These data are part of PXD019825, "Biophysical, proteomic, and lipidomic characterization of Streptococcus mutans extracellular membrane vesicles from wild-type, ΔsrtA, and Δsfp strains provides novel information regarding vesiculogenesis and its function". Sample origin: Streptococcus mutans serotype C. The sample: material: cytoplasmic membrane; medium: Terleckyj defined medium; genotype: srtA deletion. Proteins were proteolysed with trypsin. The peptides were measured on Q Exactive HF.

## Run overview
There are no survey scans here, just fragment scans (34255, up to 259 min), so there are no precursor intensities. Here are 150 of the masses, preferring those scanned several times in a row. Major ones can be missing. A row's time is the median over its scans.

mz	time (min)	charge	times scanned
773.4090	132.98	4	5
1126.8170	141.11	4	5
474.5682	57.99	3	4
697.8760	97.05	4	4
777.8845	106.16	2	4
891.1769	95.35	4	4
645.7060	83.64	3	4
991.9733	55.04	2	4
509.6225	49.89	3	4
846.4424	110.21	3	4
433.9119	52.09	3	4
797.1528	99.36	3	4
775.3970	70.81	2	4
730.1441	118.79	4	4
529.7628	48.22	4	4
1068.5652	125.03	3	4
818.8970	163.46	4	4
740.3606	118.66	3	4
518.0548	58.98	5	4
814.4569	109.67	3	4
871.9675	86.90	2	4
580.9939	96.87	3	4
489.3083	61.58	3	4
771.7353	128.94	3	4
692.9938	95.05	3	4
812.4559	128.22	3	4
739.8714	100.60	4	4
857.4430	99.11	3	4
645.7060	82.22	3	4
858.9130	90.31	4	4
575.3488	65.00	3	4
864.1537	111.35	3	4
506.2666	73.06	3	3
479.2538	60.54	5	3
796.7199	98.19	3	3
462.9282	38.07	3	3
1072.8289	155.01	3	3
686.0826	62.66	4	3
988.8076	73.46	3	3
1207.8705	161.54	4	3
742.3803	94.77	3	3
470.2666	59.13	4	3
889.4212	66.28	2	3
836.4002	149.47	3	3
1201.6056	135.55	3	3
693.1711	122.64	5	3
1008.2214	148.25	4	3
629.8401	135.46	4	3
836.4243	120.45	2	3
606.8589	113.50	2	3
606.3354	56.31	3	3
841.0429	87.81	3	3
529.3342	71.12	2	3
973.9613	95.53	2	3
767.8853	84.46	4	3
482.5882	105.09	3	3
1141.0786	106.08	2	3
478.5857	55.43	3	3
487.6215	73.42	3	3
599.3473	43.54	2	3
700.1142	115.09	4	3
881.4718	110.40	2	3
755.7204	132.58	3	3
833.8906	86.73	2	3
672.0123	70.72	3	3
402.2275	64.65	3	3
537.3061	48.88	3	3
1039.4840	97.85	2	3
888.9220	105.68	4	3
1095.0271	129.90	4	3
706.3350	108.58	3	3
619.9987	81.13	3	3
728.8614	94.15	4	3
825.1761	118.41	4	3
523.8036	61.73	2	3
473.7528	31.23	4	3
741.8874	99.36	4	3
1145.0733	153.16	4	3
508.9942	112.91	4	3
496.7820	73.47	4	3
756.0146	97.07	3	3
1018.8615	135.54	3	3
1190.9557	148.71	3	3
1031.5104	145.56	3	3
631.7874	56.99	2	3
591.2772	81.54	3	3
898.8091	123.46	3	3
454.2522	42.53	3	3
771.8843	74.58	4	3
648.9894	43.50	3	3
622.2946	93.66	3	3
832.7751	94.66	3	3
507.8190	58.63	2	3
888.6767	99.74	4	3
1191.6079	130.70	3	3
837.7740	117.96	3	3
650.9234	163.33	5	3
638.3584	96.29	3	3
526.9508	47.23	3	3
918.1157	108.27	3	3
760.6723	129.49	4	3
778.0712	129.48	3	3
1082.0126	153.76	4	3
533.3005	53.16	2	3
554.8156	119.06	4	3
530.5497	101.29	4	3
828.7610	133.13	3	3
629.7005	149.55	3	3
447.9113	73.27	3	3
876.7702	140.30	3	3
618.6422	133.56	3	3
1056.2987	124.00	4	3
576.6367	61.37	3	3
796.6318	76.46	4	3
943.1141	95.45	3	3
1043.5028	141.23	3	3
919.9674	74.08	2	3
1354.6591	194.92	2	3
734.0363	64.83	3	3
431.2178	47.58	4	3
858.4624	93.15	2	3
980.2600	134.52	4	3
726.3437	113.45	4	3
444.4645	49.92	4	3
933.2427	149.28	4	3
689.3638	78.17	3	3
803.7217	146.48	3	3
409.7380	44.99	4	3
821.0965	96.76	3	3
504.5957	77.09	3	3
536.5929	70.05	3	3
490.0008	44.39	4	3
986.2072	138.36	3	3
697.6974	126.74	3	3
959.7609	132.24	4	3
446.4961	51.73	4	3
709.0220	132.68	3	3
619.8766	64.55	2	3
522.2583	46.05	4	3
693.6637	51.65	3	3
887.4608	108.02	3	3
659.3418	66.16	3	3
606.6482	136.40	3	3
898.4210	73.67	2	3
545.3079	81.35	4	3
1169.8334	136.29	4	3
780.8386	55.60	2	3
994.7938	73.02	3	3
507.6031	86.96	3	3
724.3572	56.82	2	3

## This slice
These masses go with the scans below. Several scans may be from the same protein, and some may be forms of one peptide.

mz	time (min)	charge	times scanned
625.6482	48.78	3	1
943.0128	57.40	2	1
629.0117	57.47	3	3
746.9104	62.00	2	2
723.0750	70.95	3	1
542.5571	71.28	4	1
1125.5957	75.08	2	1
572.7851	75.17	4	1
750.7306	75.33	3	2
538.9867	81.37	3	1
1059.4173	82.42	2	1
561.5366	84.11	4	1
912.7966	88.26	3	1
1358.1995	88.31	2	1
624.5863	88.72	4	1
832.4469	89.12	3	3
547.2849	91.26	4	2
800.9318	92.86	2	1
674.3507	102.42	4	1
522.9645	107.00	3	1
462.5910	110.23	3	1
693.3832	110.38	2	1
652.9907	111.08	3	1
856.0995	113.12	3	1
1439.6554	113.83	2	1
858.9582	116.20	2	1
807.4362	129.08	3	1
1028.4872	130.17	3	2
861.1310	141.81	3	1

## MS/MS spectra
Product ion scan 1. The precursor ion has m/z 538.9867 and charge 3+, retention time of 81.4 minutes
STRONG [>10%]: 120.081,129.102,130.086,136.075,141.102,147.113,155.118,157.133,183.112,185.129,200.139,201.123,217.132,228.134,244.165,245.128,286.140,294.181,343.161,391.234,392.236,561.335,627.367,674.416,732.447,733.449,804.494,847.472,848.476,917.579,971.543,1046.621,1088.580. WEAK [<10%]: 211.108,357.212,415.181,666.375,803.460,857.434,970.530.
Rank 1: AIVN[Deamidated]GIELGYIKVPK (confidence 95%)
Peak labels:
y1-H2O: 129.102
y1-NH3: 130.086
immonium Y: 136.075
y1: 147.113
a2: 157.133
b2: 185.129
y2: 244.165
int. N[Deamidated]GI: 286.140
int. N[Deamidated]GIE: 415.181
y12^2: 666.375
y7: 804.494
y8: 917.579
y9: 1046.621

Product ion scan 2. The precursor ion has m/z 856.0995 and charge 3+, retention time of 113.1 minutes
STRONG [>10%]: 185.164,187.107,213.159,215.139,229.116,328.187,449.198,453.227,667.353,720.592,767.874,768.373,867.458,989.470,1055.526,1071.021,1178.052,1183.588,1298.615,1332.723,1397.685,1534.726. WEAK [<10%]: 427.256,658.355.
Rank 1: VIDVYAAATQHVDQGMSLTLFMR (confidence 90%)
Peak labels:
a2: 185.164
b2: 213.159
int. LT: 215.139
int. ID: 229.116
b3: 328.187
b4: 427.256
int. DVYA: 449.198
y3: 453.227
y5: 667.353
y13^2: 767.874
y13^2 isotope: 768.373
y7: 867.458
y9: 1055.526
y10: 1183.588
y11: 1298.615
y12: 1397.685
y13: 1534.726

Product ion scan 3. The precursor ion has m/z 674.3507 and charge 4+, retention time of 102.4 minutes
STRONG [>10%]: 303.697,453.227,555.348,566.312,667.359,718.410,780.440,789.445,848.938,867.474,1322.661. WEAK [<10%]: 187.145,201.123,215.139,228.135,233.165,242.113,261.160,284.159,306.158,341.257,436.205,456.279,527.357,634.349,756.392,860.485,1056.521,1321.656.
Compared with scan 2, this peptide measures about 128.10 Da heavier. The peaks in common include scan 2's y3, y5 and y7. Shifted by that mass: scan 2's b2 to 341.257 (b3 here), b3 to 456.279 (b4 here), b4 to 555.348 (b5 here).
Rank 1: KVIDVYAAATQHVDQGMSLTLFMR (confidence 99%)
Peak labels:
int. LT-CO: 187.145
int. SL: 201.123
int. LT: 215.139
int. LF-CO: 233.165
int. LF: 261.160
y2: 306.158
b3: 341.257
y3-NH3: 436.205
y3: 453.227
b4: 456.279
a5: 527.357
b5: 555.348
y4: 566.312
y5: 667.359
b6: 718.410
b14^2: 756.392
y6: 780.440
b7: 789.445
b16^2: 848.938
b8: 860.485
y7: 867.474
b20-NH3^2: 1056.521

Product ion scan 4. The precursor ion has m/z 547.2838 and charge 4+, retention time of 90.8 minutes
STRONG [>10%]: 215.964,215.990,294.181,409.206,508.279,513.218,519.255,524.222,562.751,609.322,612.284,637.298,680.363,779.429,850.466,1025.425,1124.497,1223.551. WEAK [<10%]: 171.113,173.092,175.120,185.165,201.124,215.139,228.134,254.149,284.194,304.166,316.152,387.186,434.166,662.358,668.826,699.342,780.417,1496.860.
Rank 1: DRHDLSEDGVVLAVATVDFK (confidence 99%)
Peak labels:
int. AV: 171.113
int. AT: 173.092
int. LS: 201.124
int. VLA: 284.194
y2: 294.181
int. DLS: 316.152
int. ATVD: 387.186
y3: 409.206
y4: 508.279
b9^2: 513.218
b4: 524.222
b10^2: 562.751
y5: 609.322
b11^2: 612.284
b5: 637.298
y6-H2O: 662.358
b12^2: 668.826
y6: 680.363
y7: 779.429
y8: 850.466
b9: 1025.425
b10: 1124.497
b11: 1223.551

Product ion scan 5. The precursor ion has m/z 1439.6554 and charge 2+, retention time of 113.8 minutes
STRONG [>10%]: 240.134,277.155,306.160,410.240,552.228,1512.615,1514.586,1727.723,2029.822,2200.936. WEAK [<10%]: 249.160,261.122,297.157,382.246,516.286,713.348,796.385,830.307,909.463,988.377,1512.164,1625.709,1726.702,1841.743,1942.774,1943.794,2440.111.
Rank 1: IYYPAAGLSTDTIPYYTSAYDMDMR (confidence 90%)
Peak labels:
int. PAA: 240.134
a2: 249.160
int. YP: 261.122
b2: 277.155
int. PAAG: 297.157
y2: 306.160
int. PAAGL: 410.240
y4: 552.228
y6: 830.307
y8: 988.377
y12: 1512.615
y13: 1625.709
y15: 1841.743
y17: 2029.822
b22-H2O: 2440.111

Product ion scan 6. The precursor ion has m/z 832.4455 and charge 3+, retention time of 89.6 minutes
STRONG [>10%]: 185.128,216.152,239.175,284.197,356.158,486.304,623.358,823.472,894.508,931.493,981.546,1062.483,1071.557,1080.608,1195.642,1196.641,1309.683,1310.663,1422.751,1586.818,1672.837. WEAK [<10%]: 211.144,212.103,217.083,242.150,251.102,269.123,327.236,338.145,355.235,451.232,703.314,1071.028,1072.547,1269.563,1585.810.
Rank 1: LAVAPNGSISYINDVSASIHPITR (confidence 99%)
Peak labels:
b2: 185.128
int. PI: 211.144
int. PN: 212.103
int. AVA: 242.150
int. SY: 251.102
int. PNG: 269.123
b3: 284.197
a4: 327.236
b4: 355.235
int. PNGS: 356.158
y4: 486.304
b7: 623.358
b9: 823.472
y8: 894.508
y9: 981.546
y10: 1080.608
y11: 1195.642
y11 isotope: 1196.641
y12: 1309.683
y13: 1422.751
y14: 1585.810
y14 isotope: 1586.818
b17: 1672.837

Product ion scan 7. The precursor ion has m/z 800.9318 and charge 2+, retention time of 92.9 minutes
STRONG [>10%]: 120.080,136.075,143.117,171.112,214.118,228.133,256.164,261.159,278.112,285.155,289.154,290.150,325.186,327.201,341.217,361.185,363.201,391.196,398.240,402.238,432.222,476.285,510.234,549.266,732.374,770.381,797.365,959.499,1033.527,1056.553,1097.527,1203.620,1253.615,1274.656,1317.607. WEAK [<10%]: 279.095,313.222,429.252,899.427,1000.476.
Rank 1: AAIAAFPGAVLEDDIK (confidence 90%)
Peak labels:
immonium F: 120.080
int. GAV: 228.133
b3: 256.164
int. AAF: 290.150
int. PGAV: 325.186
b4: 327.201
int. GAVL: 341.217
b5: 398.240
y6: 732.374
y9: 959.499
y10: 1056.553
y11: 1203.620
y12: 1274.656

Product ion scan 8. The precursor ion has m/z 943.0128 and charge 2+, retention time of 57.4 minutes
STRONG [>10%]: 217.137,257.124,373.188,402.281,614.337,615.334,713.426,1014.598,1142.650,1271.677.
Rank 1: MIQQLEQSTLPVDKVR (confidence 90%)
Peak labels:
a2: 217.137
int. QQ: 257.124
b3: 373.188
y3: 402.281
b5: 614.337
y6: 713.426
y9: 1014.598
y10: 1142.650
y11: 1271.677

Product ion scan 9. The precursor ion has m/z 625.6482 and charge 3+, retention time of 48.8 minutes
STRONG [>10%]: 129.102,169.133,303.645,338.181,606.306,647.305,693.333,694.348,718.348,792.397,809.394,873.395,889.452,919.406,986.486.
Rank 1: KIM[Oxidation]EEPELPVSATC[Carbamidomethyl]VR (confidence 90%)
Peak labels:
y5: 606.306
b5: 647.305
y6: 693.333
y7: 792.397
b7: 873.395
y8: 889.452
b8: 986.486

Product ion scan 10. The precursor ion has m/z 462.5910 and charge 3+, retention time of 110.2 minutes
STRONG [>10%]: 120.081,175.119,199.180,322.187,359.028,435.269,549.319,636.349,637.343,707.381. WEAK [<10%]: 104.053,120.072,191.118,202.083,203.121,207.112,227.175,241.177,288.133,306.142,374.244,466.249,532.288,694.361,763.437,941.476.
Rank 1: IIFASFASNIFR (confidence 99%)
Peak labels:
immonium F: 120.081
y1: 175.119
a2: 199.180
int. SN: 202.083
b2: 227.175
int. FAS-H2O: 288.133
int. FAS: 306.142
y2: 322.187
b3: 374.244
y3: 435.269
y4-NH3: 532.288
y4: 549.319
y5: 636.349
y6: 707.381
y8: 941.476

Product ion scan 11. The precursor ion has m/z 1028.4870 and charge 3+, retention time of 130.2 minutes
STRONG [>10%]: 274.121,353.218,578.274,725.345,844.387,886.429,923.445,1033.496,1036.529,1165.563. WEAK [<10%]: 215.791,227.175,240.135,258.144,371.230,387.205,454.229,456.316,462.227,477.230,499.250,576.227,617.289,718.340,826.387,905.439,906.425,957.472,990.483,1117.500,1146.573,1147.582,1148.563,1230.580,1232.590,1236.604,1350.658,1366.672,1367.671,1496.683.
Rank 1: MAALGEDGVLC[Carbamidomethyl]LLSDSTNAEIPTFTNSEK (confidence 99%)
Peak labels:
int. LL: 227.175
y2-H2O: 258.144
b3: 274.121
b4: 387.205
y8^2: 462.227
y4: 477.230
y5: 578.274
y6: 725.345
y7: 826.387
b9: 844.387
y8-H2O: 905.439
y8-NH3: 906.425
y8: 923.445
b10: 957.472
y9: 1036.529
b11: 1117.500
y10: 1165.563
b12: 1230.580
y11: 1236.604
y12: 1350.658

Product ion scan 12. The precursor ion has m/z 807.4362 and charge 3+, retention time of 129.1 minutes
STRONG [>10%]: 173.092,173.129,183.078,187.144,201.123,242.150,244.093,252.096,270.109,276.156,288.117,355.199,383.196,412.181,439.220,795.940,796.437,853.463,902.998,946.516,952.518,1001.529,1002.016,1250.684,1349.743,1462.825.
Rank 1: EASIQSVN[Deamidated]GAIVNALRPFLYEK (confidence 90%)
Peak labels:
a2: 173.092
int. SI-CO: 173.129
b2-H2O: 183.078
int. SI: 201.123
int. IQ: 242.150
int. N[Deamidated]GA: 244.093
b3-H2O: 270.109
y2: 276.156
b3: 288.117
b4-H2O: 383.196
y3: 439.220
y14^2: 795.940
y6: 796.437
y15^2: 853.463
y16^2: 902.998
y17^2: 946.516
y7: 952.518
y18-H2O^2: 1001.529
y18-NH3^2: 1002.016
y10: 1250.684
y11: 1349.743
y12: 1462.825

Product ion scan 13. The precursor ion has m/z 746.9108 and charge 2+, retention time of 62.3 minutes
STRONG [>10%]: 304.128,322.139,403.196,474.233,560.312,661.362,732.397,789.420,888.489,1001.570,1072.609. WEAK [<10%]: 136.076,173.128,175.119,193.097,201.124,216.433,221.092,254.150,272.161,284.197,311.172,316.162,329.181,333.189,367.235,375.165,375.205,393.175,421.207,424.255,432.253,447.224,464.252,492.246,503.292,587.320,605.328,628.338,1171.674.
Rank 1: GYTVAIVGATGAVGTR (confidence 99%)
Peak labels:
immonium Y: 136.076
int. TV-CO: 173.128
y1: 175.119
a2: 193.097
int. TV: 201.124
b2: 221.092
int. TVA-H2O: 254.150
int. TVA: 272.161
int. VAI: 284.197
b3-H2O: 304.128
y3-NH3: 316.162
b3: 322.139
int. VGAT: 329.181
y3: 333.189
b4-H2O: 403.196
b4: 421.207
y4: 432.253
a5: 464.252
b5-H2O: 474.233
b5: 492.246
y5: 503.292
y6: 560.312
b6-H2O: 587.320
b6: 605.328
y7: 661.362
y8: 732.397
y9: 789.420
y10: 888.489
y11: 1001.570
y12: 1072.609
y13: 1171.674

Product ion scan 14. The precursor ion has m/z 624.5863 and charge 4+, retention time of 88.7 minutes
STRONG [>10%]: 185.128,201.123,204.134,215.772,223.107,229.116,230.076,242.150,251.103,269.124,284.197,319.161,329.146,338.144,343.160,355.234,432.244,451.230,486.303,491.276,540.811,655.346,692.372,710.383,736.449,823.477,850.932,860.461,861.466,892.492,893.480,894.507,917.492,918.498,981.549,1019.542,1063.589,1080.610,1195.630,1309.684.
Same neutral mass as scan 6, at another charge. Recurring here: scan 6's b2, b3, b4, y4, y8, y9, y10 and y12.
Rank 1: LAVAPNGSISYINDVSASIHPITR (confidence 99%)
Peak labels:
b2: 185.128
int. SI: 201.123
int. SY-CO: 223.107
int. ND: 230.076
int. AVA: 242.150
int. SY: 251.103
int. PNG: 269.124
b3: 284.197
int. NDV: 329.146
int. IND: 343.160
b4: 355.234
y4: 486.303
y9^2: 491.276
y10^2: 540.811
y12^2: 655.346
b8-H2O: 692.372
b8: 710.383
y6: 736.449
b10-H2O: 892.492
y16^2: 893.480
y8: 894.507
y9: 981.549
y10-NH3: 1063.589
y10: 1080.610
y12: 1309.684

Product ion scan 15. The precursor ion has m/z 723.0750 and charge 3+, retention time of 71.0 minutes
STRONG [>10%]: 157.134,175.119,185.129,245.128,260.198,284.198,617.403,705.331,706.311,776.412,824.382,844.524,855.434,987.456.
Rank 1: ALVITHGHEDHIGGIPFLLK (confidence 90%)
Peak labels:
a2: 157.134
b2: 185.129
int. PF: 245.128
y2: 260.198
b3: 284.198
y5: 617.403
y8: 844.524

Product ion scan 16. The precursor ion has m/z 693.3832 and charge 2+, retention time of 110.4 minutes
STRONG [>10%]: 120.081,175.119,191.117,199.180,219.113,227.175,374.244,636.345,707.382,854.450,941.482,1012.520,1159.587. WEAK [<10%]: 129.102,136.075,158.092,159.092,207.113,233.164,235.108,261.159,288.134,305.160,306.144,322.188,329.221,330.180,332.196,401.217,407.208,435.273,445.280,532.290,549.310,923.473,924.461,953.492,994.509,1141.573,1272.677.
Same neutral mass as scan 10, at another charge and at about the same time. Recurring here: scan 10's b3, y1, y2, y3, y4, y5, y6 and y8.
Rank 1: IIFASFASNIFR (confidence 99%)
Peak labels:
immonium F: 120.081
y1-NH3: 158.092
y1: 175.119
int. FA-CO: 191.117
a2: 199.180
int. SF-CO: 207.113
int. FA: 219.113
b2: 227.175
int. IF-CO: 233.164
int. SF: 235.108
int. IF: 261.159
int. FAS-H2O: 288.134
y2-NH3: 305.160
int. FAS: 306.144
y2: 322.188
int. IFA: 332.196
b3: 374.244
y3: 435.273
b4: 445.280
y4-NH3: 532.290
y4: 549.310
y5: 636.345
y6: 707.382
y7: 854.450
y8-H2O: 923.473
y8-NH3: 924.461
y8: 941.482
y9-H2O: 994.509
y9: 1012.520
y10-H2O: 1141.573
y10: 1159.587
y11: 1272.677

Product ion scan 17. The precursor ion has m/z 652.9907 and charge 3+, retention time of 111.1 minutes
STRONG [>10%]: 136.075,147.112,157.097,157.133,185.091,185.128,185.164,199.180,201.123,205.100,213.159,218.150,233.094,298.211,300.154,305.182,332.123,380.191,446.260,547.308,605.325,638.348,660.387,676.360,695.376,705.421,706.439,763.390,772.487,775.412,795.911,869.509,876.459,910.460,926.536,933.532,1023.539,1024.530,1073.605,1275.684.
Rank 1: DSFEGVDIALFSAGGSVSAK (confidence 90%)
Peak labels:
y1: 147.112
y2-NH3: 201.123
y2: 218.150
int. IAL: 298.211
int. DIA: 300.154
y3: 305.182
b3-H2O: 332.123
y7: 605.325
y8: 676.360
y9: 763.390
y17-NH3^2: 795.911
y10: 910.460
y11: 1023.539
Apparently also in the isolation window: VLIEHLNLFTDLTEVAK (3+, m/z 652.37): b2 213.159, y4 446.260, y5 547.308, y6 660.387, y7 775.412, y8 876.459

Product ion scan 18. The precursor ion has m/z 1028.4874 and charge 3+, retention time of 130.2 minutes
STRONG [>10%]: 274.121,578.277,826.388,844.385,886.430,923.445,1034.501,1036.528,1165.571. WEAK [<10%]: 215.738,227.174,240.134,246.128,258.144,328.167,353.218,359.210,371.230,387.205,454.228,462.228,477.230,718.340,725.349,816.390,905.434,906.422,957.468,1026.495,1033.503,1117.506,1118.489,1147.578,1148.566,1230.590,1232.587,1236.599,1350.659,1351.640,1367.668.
Same precursor as scan 11 and at about the same time. Recurring here: that scan's y6, y7, y8, y8^2, y9, y10, y11 and y12.
Rank 1: MAALGEDGVLC[Carbamidomethyl]LLSDSTNAEIPTFTNSEK (confidence 99%)
Peak labels:
int. LL: 227.174
a3: 246.128
y2-H2O: 258.144
b3: 274.121
a4: 359.210
b4: 387.205
y8^2: 462.228
y4: 477.230
y5: 578.277
y6: 725.349
a9: 816.390
y7: 826.388
b9: 844.385
y8-H2O: 905.434
y8-NH3: 906.422
y8: 923.445
b10: 957.468
y9: 1036.528
b11: 1117.506
y10: 1165.571
b12: 1230.590
y11: 1236.599
y12: 1350.659

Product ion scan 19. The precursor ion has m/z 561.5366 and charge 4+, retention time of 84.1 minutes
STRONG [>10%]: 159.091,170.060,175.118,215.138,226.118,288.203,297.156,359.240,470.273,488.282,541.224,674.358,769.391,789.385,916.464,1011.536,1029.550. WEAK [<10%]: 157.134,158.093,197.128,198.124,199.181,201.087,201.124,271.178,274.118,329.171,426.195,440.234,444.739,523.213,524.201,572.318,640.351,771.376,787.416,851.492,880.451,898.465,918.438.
Rank 1: ELFKNHFIPQAEDWEALR (confidence 99%)
Peak labels:
y1-NH3: 158.093
immonium W: 159.091
y1: 175.118
int. PQ-CO: 198.124
int. AE: 201.087
a2: 215.138
int. PQ: 226.118
y2-NH3: 271.178
y2: 288.203
int. PQA: 297.156
y5-NH3^2: 329.171
y3: 359.240
int. PQAE: 426.195
y4-H2O: 470.273
y4: 488.282
int. PQAED: 541.224
y5: 674.358
b6: 769.391
y6-H2O: 771.376
y6: 789.385
b7-H2O: 898.465
b7: 916.464
y7: 918.438
b8-H2O: 1011.536
b8: 1029.550

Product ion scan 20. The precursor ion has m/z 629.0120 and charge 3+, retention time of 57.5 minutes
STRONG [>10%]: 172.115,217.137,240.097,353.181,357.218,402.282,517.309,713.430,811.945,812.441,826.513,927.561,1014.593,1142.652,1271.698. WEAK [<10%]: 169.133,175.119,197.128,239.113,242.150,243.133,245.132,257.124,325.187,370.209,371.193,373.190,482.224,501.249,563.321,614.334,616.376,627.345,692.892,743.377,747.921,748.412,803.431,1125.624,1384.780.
Same neutral mass as scan 8, in a different charge state and at about the same time. The peaks in common include scan 8's b3, b5, y3, y6, y9, y10 and y11.
Rank 1: MIQQLEQSTLPVDKVR (confidence 99%)
Peak labels:
int. PV-CO: 169.133
y1: 175.119
int. PV: 197.128
a2: 217.137
int. IQ: 242.150
int. LE: 243.133
b2: 245.132
int. QQ: 257.124
int. QLE-H2O: 353.181
y6^2: 357.218
int. IQQ: 370.209
int. QLE: 371.193
b3: 373.190
y3: 402.282
b4: 501.249
y4: 517.309
y10-NH3^2: 563.321
b5: 614.334
y5: 616.376
y11-H2O^2: 627.345
y12^2: 692.892
y6: 713.430
b6: 743.377
y13-H2O^2: 747.921
y13-NH3^2: 748.412
y14-H2O^2: 811.945
y14-NH3^2: 812.441
y7: 826.513
y8: 927.561
y9: 1014.593
y10-NH3: 1125.624
y10: 1142.652
y11: 1271.698
y12: 1384.780

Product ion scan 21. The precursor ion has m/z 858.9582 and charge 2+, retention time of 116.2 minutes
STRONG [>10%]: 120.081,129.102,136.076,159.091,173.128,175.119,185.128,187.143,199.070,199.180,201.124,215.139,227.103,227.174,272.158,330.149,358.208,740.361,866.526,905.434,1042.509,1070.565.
Rank 1: none found

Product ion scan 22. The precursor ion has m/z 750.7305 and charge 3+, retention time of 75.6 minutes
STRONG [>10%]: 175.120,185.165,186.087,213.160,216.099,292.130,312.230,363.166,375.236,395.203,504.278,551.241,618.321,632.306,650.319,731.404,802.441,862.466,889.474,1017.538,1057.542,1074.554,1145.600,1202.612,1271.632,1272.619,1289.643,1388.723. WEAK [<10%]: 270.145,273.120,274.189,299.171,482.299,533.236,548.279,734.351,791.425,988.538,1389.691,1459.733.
Rank 1: VIVSTYQAVSGAGQSAINETVR (confidence 99%)
Peak labels:
y1: 175.120
a2: 185.165
int. GQ: 186.087
b2: 213.160
int. QS: 216.099
int. GQS: 273.120
y2: 274.189
int. YQ: 292.130
int. QAV: 299.171
b3: 312.230
int. YQA: 363.166
y3: 375.236
b5-H2O: 482.299
y4: 504.278
y5: 618.321
y6: 731.404
b7: 791.425
y7: 802.441
b8: 862.466
y8: 889.474
y9: 1017.538
y10: 1074.554
y11: 1145.600
y12: 1202.612
y13-H2O: 1271.632
y13-NH3: 1272.619
y13: 1289.643
y14: 1388.723

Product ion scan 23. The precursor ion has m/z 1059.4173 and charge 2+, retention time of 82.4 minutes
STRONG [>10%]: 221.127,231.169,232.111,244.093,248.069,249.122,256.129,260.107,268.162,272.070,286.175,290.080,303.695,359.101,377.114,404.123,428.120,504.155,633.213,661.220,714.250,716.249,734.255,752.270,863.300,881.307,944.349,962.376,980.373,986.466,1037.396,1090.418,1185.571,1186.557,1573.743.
Rank 1: TFTDDGDEVGANEC[Carbamidomethyl]ESC[Carbamidomethyl]VI (confidence 90%)
Peak labels:
a2: 221.127
y2: 231.169
int. NE: 244.093
int. SC[Carbamidomethyl]: 248.069
b2: 249.122
int. EC[Carbamidomethyl]-H2O: 272.070
int. EC[Carbamidomethyl]: 290.080
int. NEC[Carbamidomethyl]: 404.123
b7-H2O: 734.255
b7: 752.270
b8-H2O: 863.300
b8: 881.307
b9-H2O: 962.376
b9: 980.373
b10: 1037.396
b11-H2O: 1090.418

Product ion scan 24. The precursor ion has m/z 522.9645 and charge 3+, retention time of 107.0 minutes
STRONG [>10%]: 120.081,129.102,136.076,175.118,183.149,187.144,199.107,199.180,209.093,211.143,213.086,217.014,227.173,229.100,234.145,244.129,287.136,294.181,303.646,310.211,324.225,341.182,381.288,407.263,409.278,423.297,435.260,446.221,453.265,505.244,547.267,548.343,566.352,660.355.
Rank 1: EPIIIPMILTPDKS (confidence 90%)
Peak labels:
a2: 199.107
b2-H2O: 209.093
y2: 234.145
int. PII: 324.225
int. PDK: 341.182
b4-H2O: 435.260
y4: 446.221
b4: 453.265
y5: 547.267
b5-H2O: 548.343
b5: 566.352
y6: 660.355

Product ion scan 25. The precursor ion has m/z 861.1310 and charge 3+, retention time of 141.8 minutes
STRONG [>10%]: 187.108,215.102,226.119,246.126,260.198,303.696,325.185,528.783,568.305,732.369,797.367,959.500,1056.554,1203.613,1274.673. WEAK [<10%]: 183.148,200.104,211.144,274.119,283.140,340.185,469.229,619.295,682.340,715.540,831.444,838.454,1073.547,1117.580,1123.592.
Against scan 7, this peptide measures about 980.52 Da heavier. Shared peaks include that scan's y6, y9, y10, y11 and y12.
Rank 1: DVAPIEEVKAAIAAFPGAVLEDDIK (confidence 90%)
Peak labels:
int. PI-CO: 183.148
a2: 187.108
int. PI: 211.144
b2: 215.102
int. PGA: 226.119
y2: 260.198
int. PGAV: 325.185
int. PIE: 340.185
int. PIEE: 469.229
y10^2: 528.783
y5: 619.295
y6: 732.369
y7: 831.444
y9: 959.500
y10: 1056.554
b11: 1123.592
y11: 1203.613
y12: 1274.673

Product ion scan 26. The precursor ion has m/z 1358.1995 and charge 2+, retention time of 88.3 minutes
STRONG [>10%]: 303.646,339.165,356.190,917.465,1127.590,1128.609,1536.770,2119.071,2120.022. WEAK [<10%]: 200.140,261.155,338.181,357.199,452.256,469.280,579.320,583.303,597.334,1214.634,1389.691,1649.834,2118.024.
Rank 1: no peptide assigned

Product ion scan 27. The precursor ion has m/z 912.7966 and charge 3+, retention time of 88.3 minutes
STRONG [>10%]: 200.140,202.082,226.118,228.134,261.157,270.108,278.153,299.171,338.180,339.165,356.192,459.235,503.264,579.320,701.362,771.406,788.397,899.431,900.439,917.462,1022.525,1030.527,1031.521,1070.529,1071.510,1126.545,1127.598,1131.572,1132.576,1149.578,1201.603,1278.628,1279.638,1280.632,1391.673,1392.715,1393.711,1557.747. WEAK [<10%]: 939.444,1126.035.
Rank 1: QVQLQPGDTVIFSSSPIPGNTTSVNK, carrying a sodium ion in place of a proton (+21.982 Da) at an undetermined site (confidence 40%)
Peak labels:
a2: 200.140
int. QP: 226.118
b2: 228.134
y2: 261.157
b3-H2O: 338.180
b3-NH3: 339.165
b3: 356.192
y9^2: 459.235
b5-H2O: 579.320
y9-NH3: 900.439
y9: 917.462
y21^2: 1070.529
b10-NH3: 1071.510
y22-NH3^2: 1126.035
y22-NH3^2 isotope: 1126.545
y11: 1127.598
b11: 1201.603

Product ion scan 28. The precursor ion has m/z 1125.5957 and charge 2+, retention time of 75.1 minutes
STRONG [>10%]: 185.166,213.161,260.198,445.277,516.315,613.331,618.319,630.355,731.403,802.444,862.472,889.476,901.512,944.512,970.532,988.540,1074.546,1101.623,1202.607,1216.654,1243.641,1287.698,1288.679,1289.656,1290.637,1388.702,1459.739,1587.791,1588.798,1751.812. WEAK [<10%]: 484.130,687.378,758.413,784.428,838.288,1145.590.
The same neutral mass as scan 22, in a different charge state and at about the same time. Recurring here: scan 22's y6, y7, y8, y10, y11, y12, y13 and y14.
Rank 1: VIVSTYQAVSGAGQSAINETVR (confidence 90%)
Peak labels:
a2: 185.166
b2: 213.161
y5: 618.319
y6: 731.403
y7-H2O: 784.428
y7: 802.444
b8: 862.472
y8: 889.476
b9-NH3: 944.512
y10: 1074.546
y11: 1145.590
y12: 1202.607
y13: 1289.656
y14: 1388.702
y15: 1459.739
y16: 1587.791
y16 isotope: 1588.798

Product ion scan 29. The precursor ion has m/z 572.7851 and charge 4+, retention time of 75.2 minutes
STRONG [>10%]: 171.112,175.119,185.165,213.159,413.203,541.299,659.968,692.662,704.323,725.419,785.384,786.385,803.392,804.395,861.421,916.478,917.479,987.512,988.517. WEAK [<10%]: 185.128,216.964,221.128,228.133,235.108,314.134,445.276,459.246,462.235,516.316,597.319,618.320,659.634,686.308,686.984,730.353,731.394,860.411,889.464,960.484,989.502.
Rank 1: unassigned

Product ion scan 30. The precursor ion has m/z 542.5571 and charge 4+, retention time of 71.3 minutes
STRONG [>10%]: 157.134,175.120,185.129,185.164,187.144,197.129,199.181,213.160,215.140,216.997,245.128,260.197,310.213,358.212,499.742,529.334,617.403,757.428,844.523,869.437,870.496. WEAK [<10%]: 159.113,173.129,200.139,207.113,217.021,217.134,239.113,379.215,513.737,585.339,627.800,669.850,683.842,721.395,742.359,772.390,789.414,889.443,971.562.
The same neutral mass as scan 15, in a different charge state and at about the same time. Shared peaks include scan 15's b2, y2, y5 and y8.
Rank 1: ALVITHGHEDHIGGIPFLLK (confidence 90%)
Peak labels:
a2: 157.134
b2: 185.129
y3^2: 187.144
y2: 260.197
int. IPF: 358.212
y5: 617.403
y8: 844.523

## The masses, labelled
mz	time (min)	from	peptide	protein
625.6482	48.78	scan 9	KIM[Oxidation]EEPELPVSATC[Carbamidomethyl]VR	asd
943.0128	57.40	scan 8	MIQQLEQSTLPVDKVR	asd
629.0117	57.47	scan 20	MIQQLEQSTLPVDKVR	asd
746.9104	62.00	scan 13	GYTVAIVGATGAVGTR	asd
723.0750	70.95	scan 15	ALVITHGHEDHIGGIPFLLK	rnj
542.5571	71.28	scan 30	ALVITHGHEDHIGGIPFLLK	rnj
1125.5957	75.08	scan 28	VIVSTYQAVSGAGQSAINETVR	asd
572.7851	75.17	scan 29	not assigned	-
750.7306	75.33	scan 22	VIVSTYQAVSGAGQSAINETVR	asd
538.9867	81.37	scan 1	AIVN[Deamidated]GIELGYIKVPK	rnj
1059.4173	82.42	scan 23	TFTDDGDEVGANEC[Carbamidomethyl]ESC[Carbamidomethyl]VI	Ribonucleoside-diphosphate reductase (Q8DV42)
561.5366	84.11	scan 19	ELFKNHFIPQAEDWEALR	Ribonucleoside-diphosphate reductase (Q8DV42)
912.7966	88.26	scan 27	QVQLQPGDTVIFSSSPIPGNTTSVNK with a sodium ion in place of a proton (+21.982 Da) (unlocalised) (only a guess)	rnj, if the peptide is right
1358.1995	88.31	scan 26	not assigned	-
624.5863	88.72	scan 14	LAVAPNGSISYINDVSASIHPITR	Ribonucleoside-diphosphate reductase (Q8DV42)
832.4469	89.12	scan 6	LAVAPNGSISYINDVSASIHPITR	Ribonucleoside-diphosphate reductase (Q8DV42)
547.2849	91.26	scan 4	DRHDLSEDGVVLAVATVDFK	rnj
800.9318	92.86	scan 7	AAIAAFPGAVLEDDIK	asd
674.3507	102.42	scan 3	KVIDVYAAATQHVDQGMSLTLFMR	Ribonucleoside-diphosphate reductase (Q8DV42)
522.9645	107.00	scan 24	EPIIIPMILTPDKS	rnj
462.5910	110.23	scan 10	IIFASFASNIFR	rnj
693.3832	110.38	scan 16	IIFASFASNIFR	rnj
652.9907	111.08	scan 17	DSFEGVDIALFSAGGSVSAK	asd
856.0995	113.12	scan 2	VIDVYAAATQHVDQGMSLTLFMR	Ribonucleoside-diphosphate reductase (Q8DV42)
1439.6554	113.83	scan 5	IYYPAAGLSTDTIPYYTSAYDMDMR	Ribonucleoside-diphosphate reductase (Q8DV42)
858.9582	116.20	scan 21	not assigned	-
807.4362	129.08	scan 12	EASIQSVN[Deamidated]GAIVNALRPFLYEK	rnj
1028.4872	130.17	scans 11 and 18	MAALGEDGVLC[Carbamidomethyl]LLSDSTNAEIPTFTNSEK	rnj
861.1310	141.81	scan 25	DVAPIEEVKAAIAAFPGAVLEDDIK	asd

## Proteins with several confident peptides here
- Scans 1, 4, 10, 11, 12, 15, 16, 18, 24 and 30: 7 peptides of Ribonuclease J (rnj, A0AAX1K145). These scans cover residues 71-90, 183-211, 228-239, 264-278, 459-478, 522-543 and 547-560 of its 560 residues. Scan 27 may belong here too.
- Scans 2, 3, 5, 6, 14, 19 and 23: 6 peptides of Ribonucleoside-diphosphate reductase (SMU_668c, Q8DV42). These scans cover residues 545-562, 576-599, 612-660 and 701-719 of its 719 residues.
- Scans 7, 8, 9, 13, 17, 20, 22, 25 and 28: 7 peptides of Aspartate-semialdehyde dehydrogenase (asd, P10539). These scans cover residues 2-33, 60-79, 149-170, 230-245 and 262-286 of its 358 residues.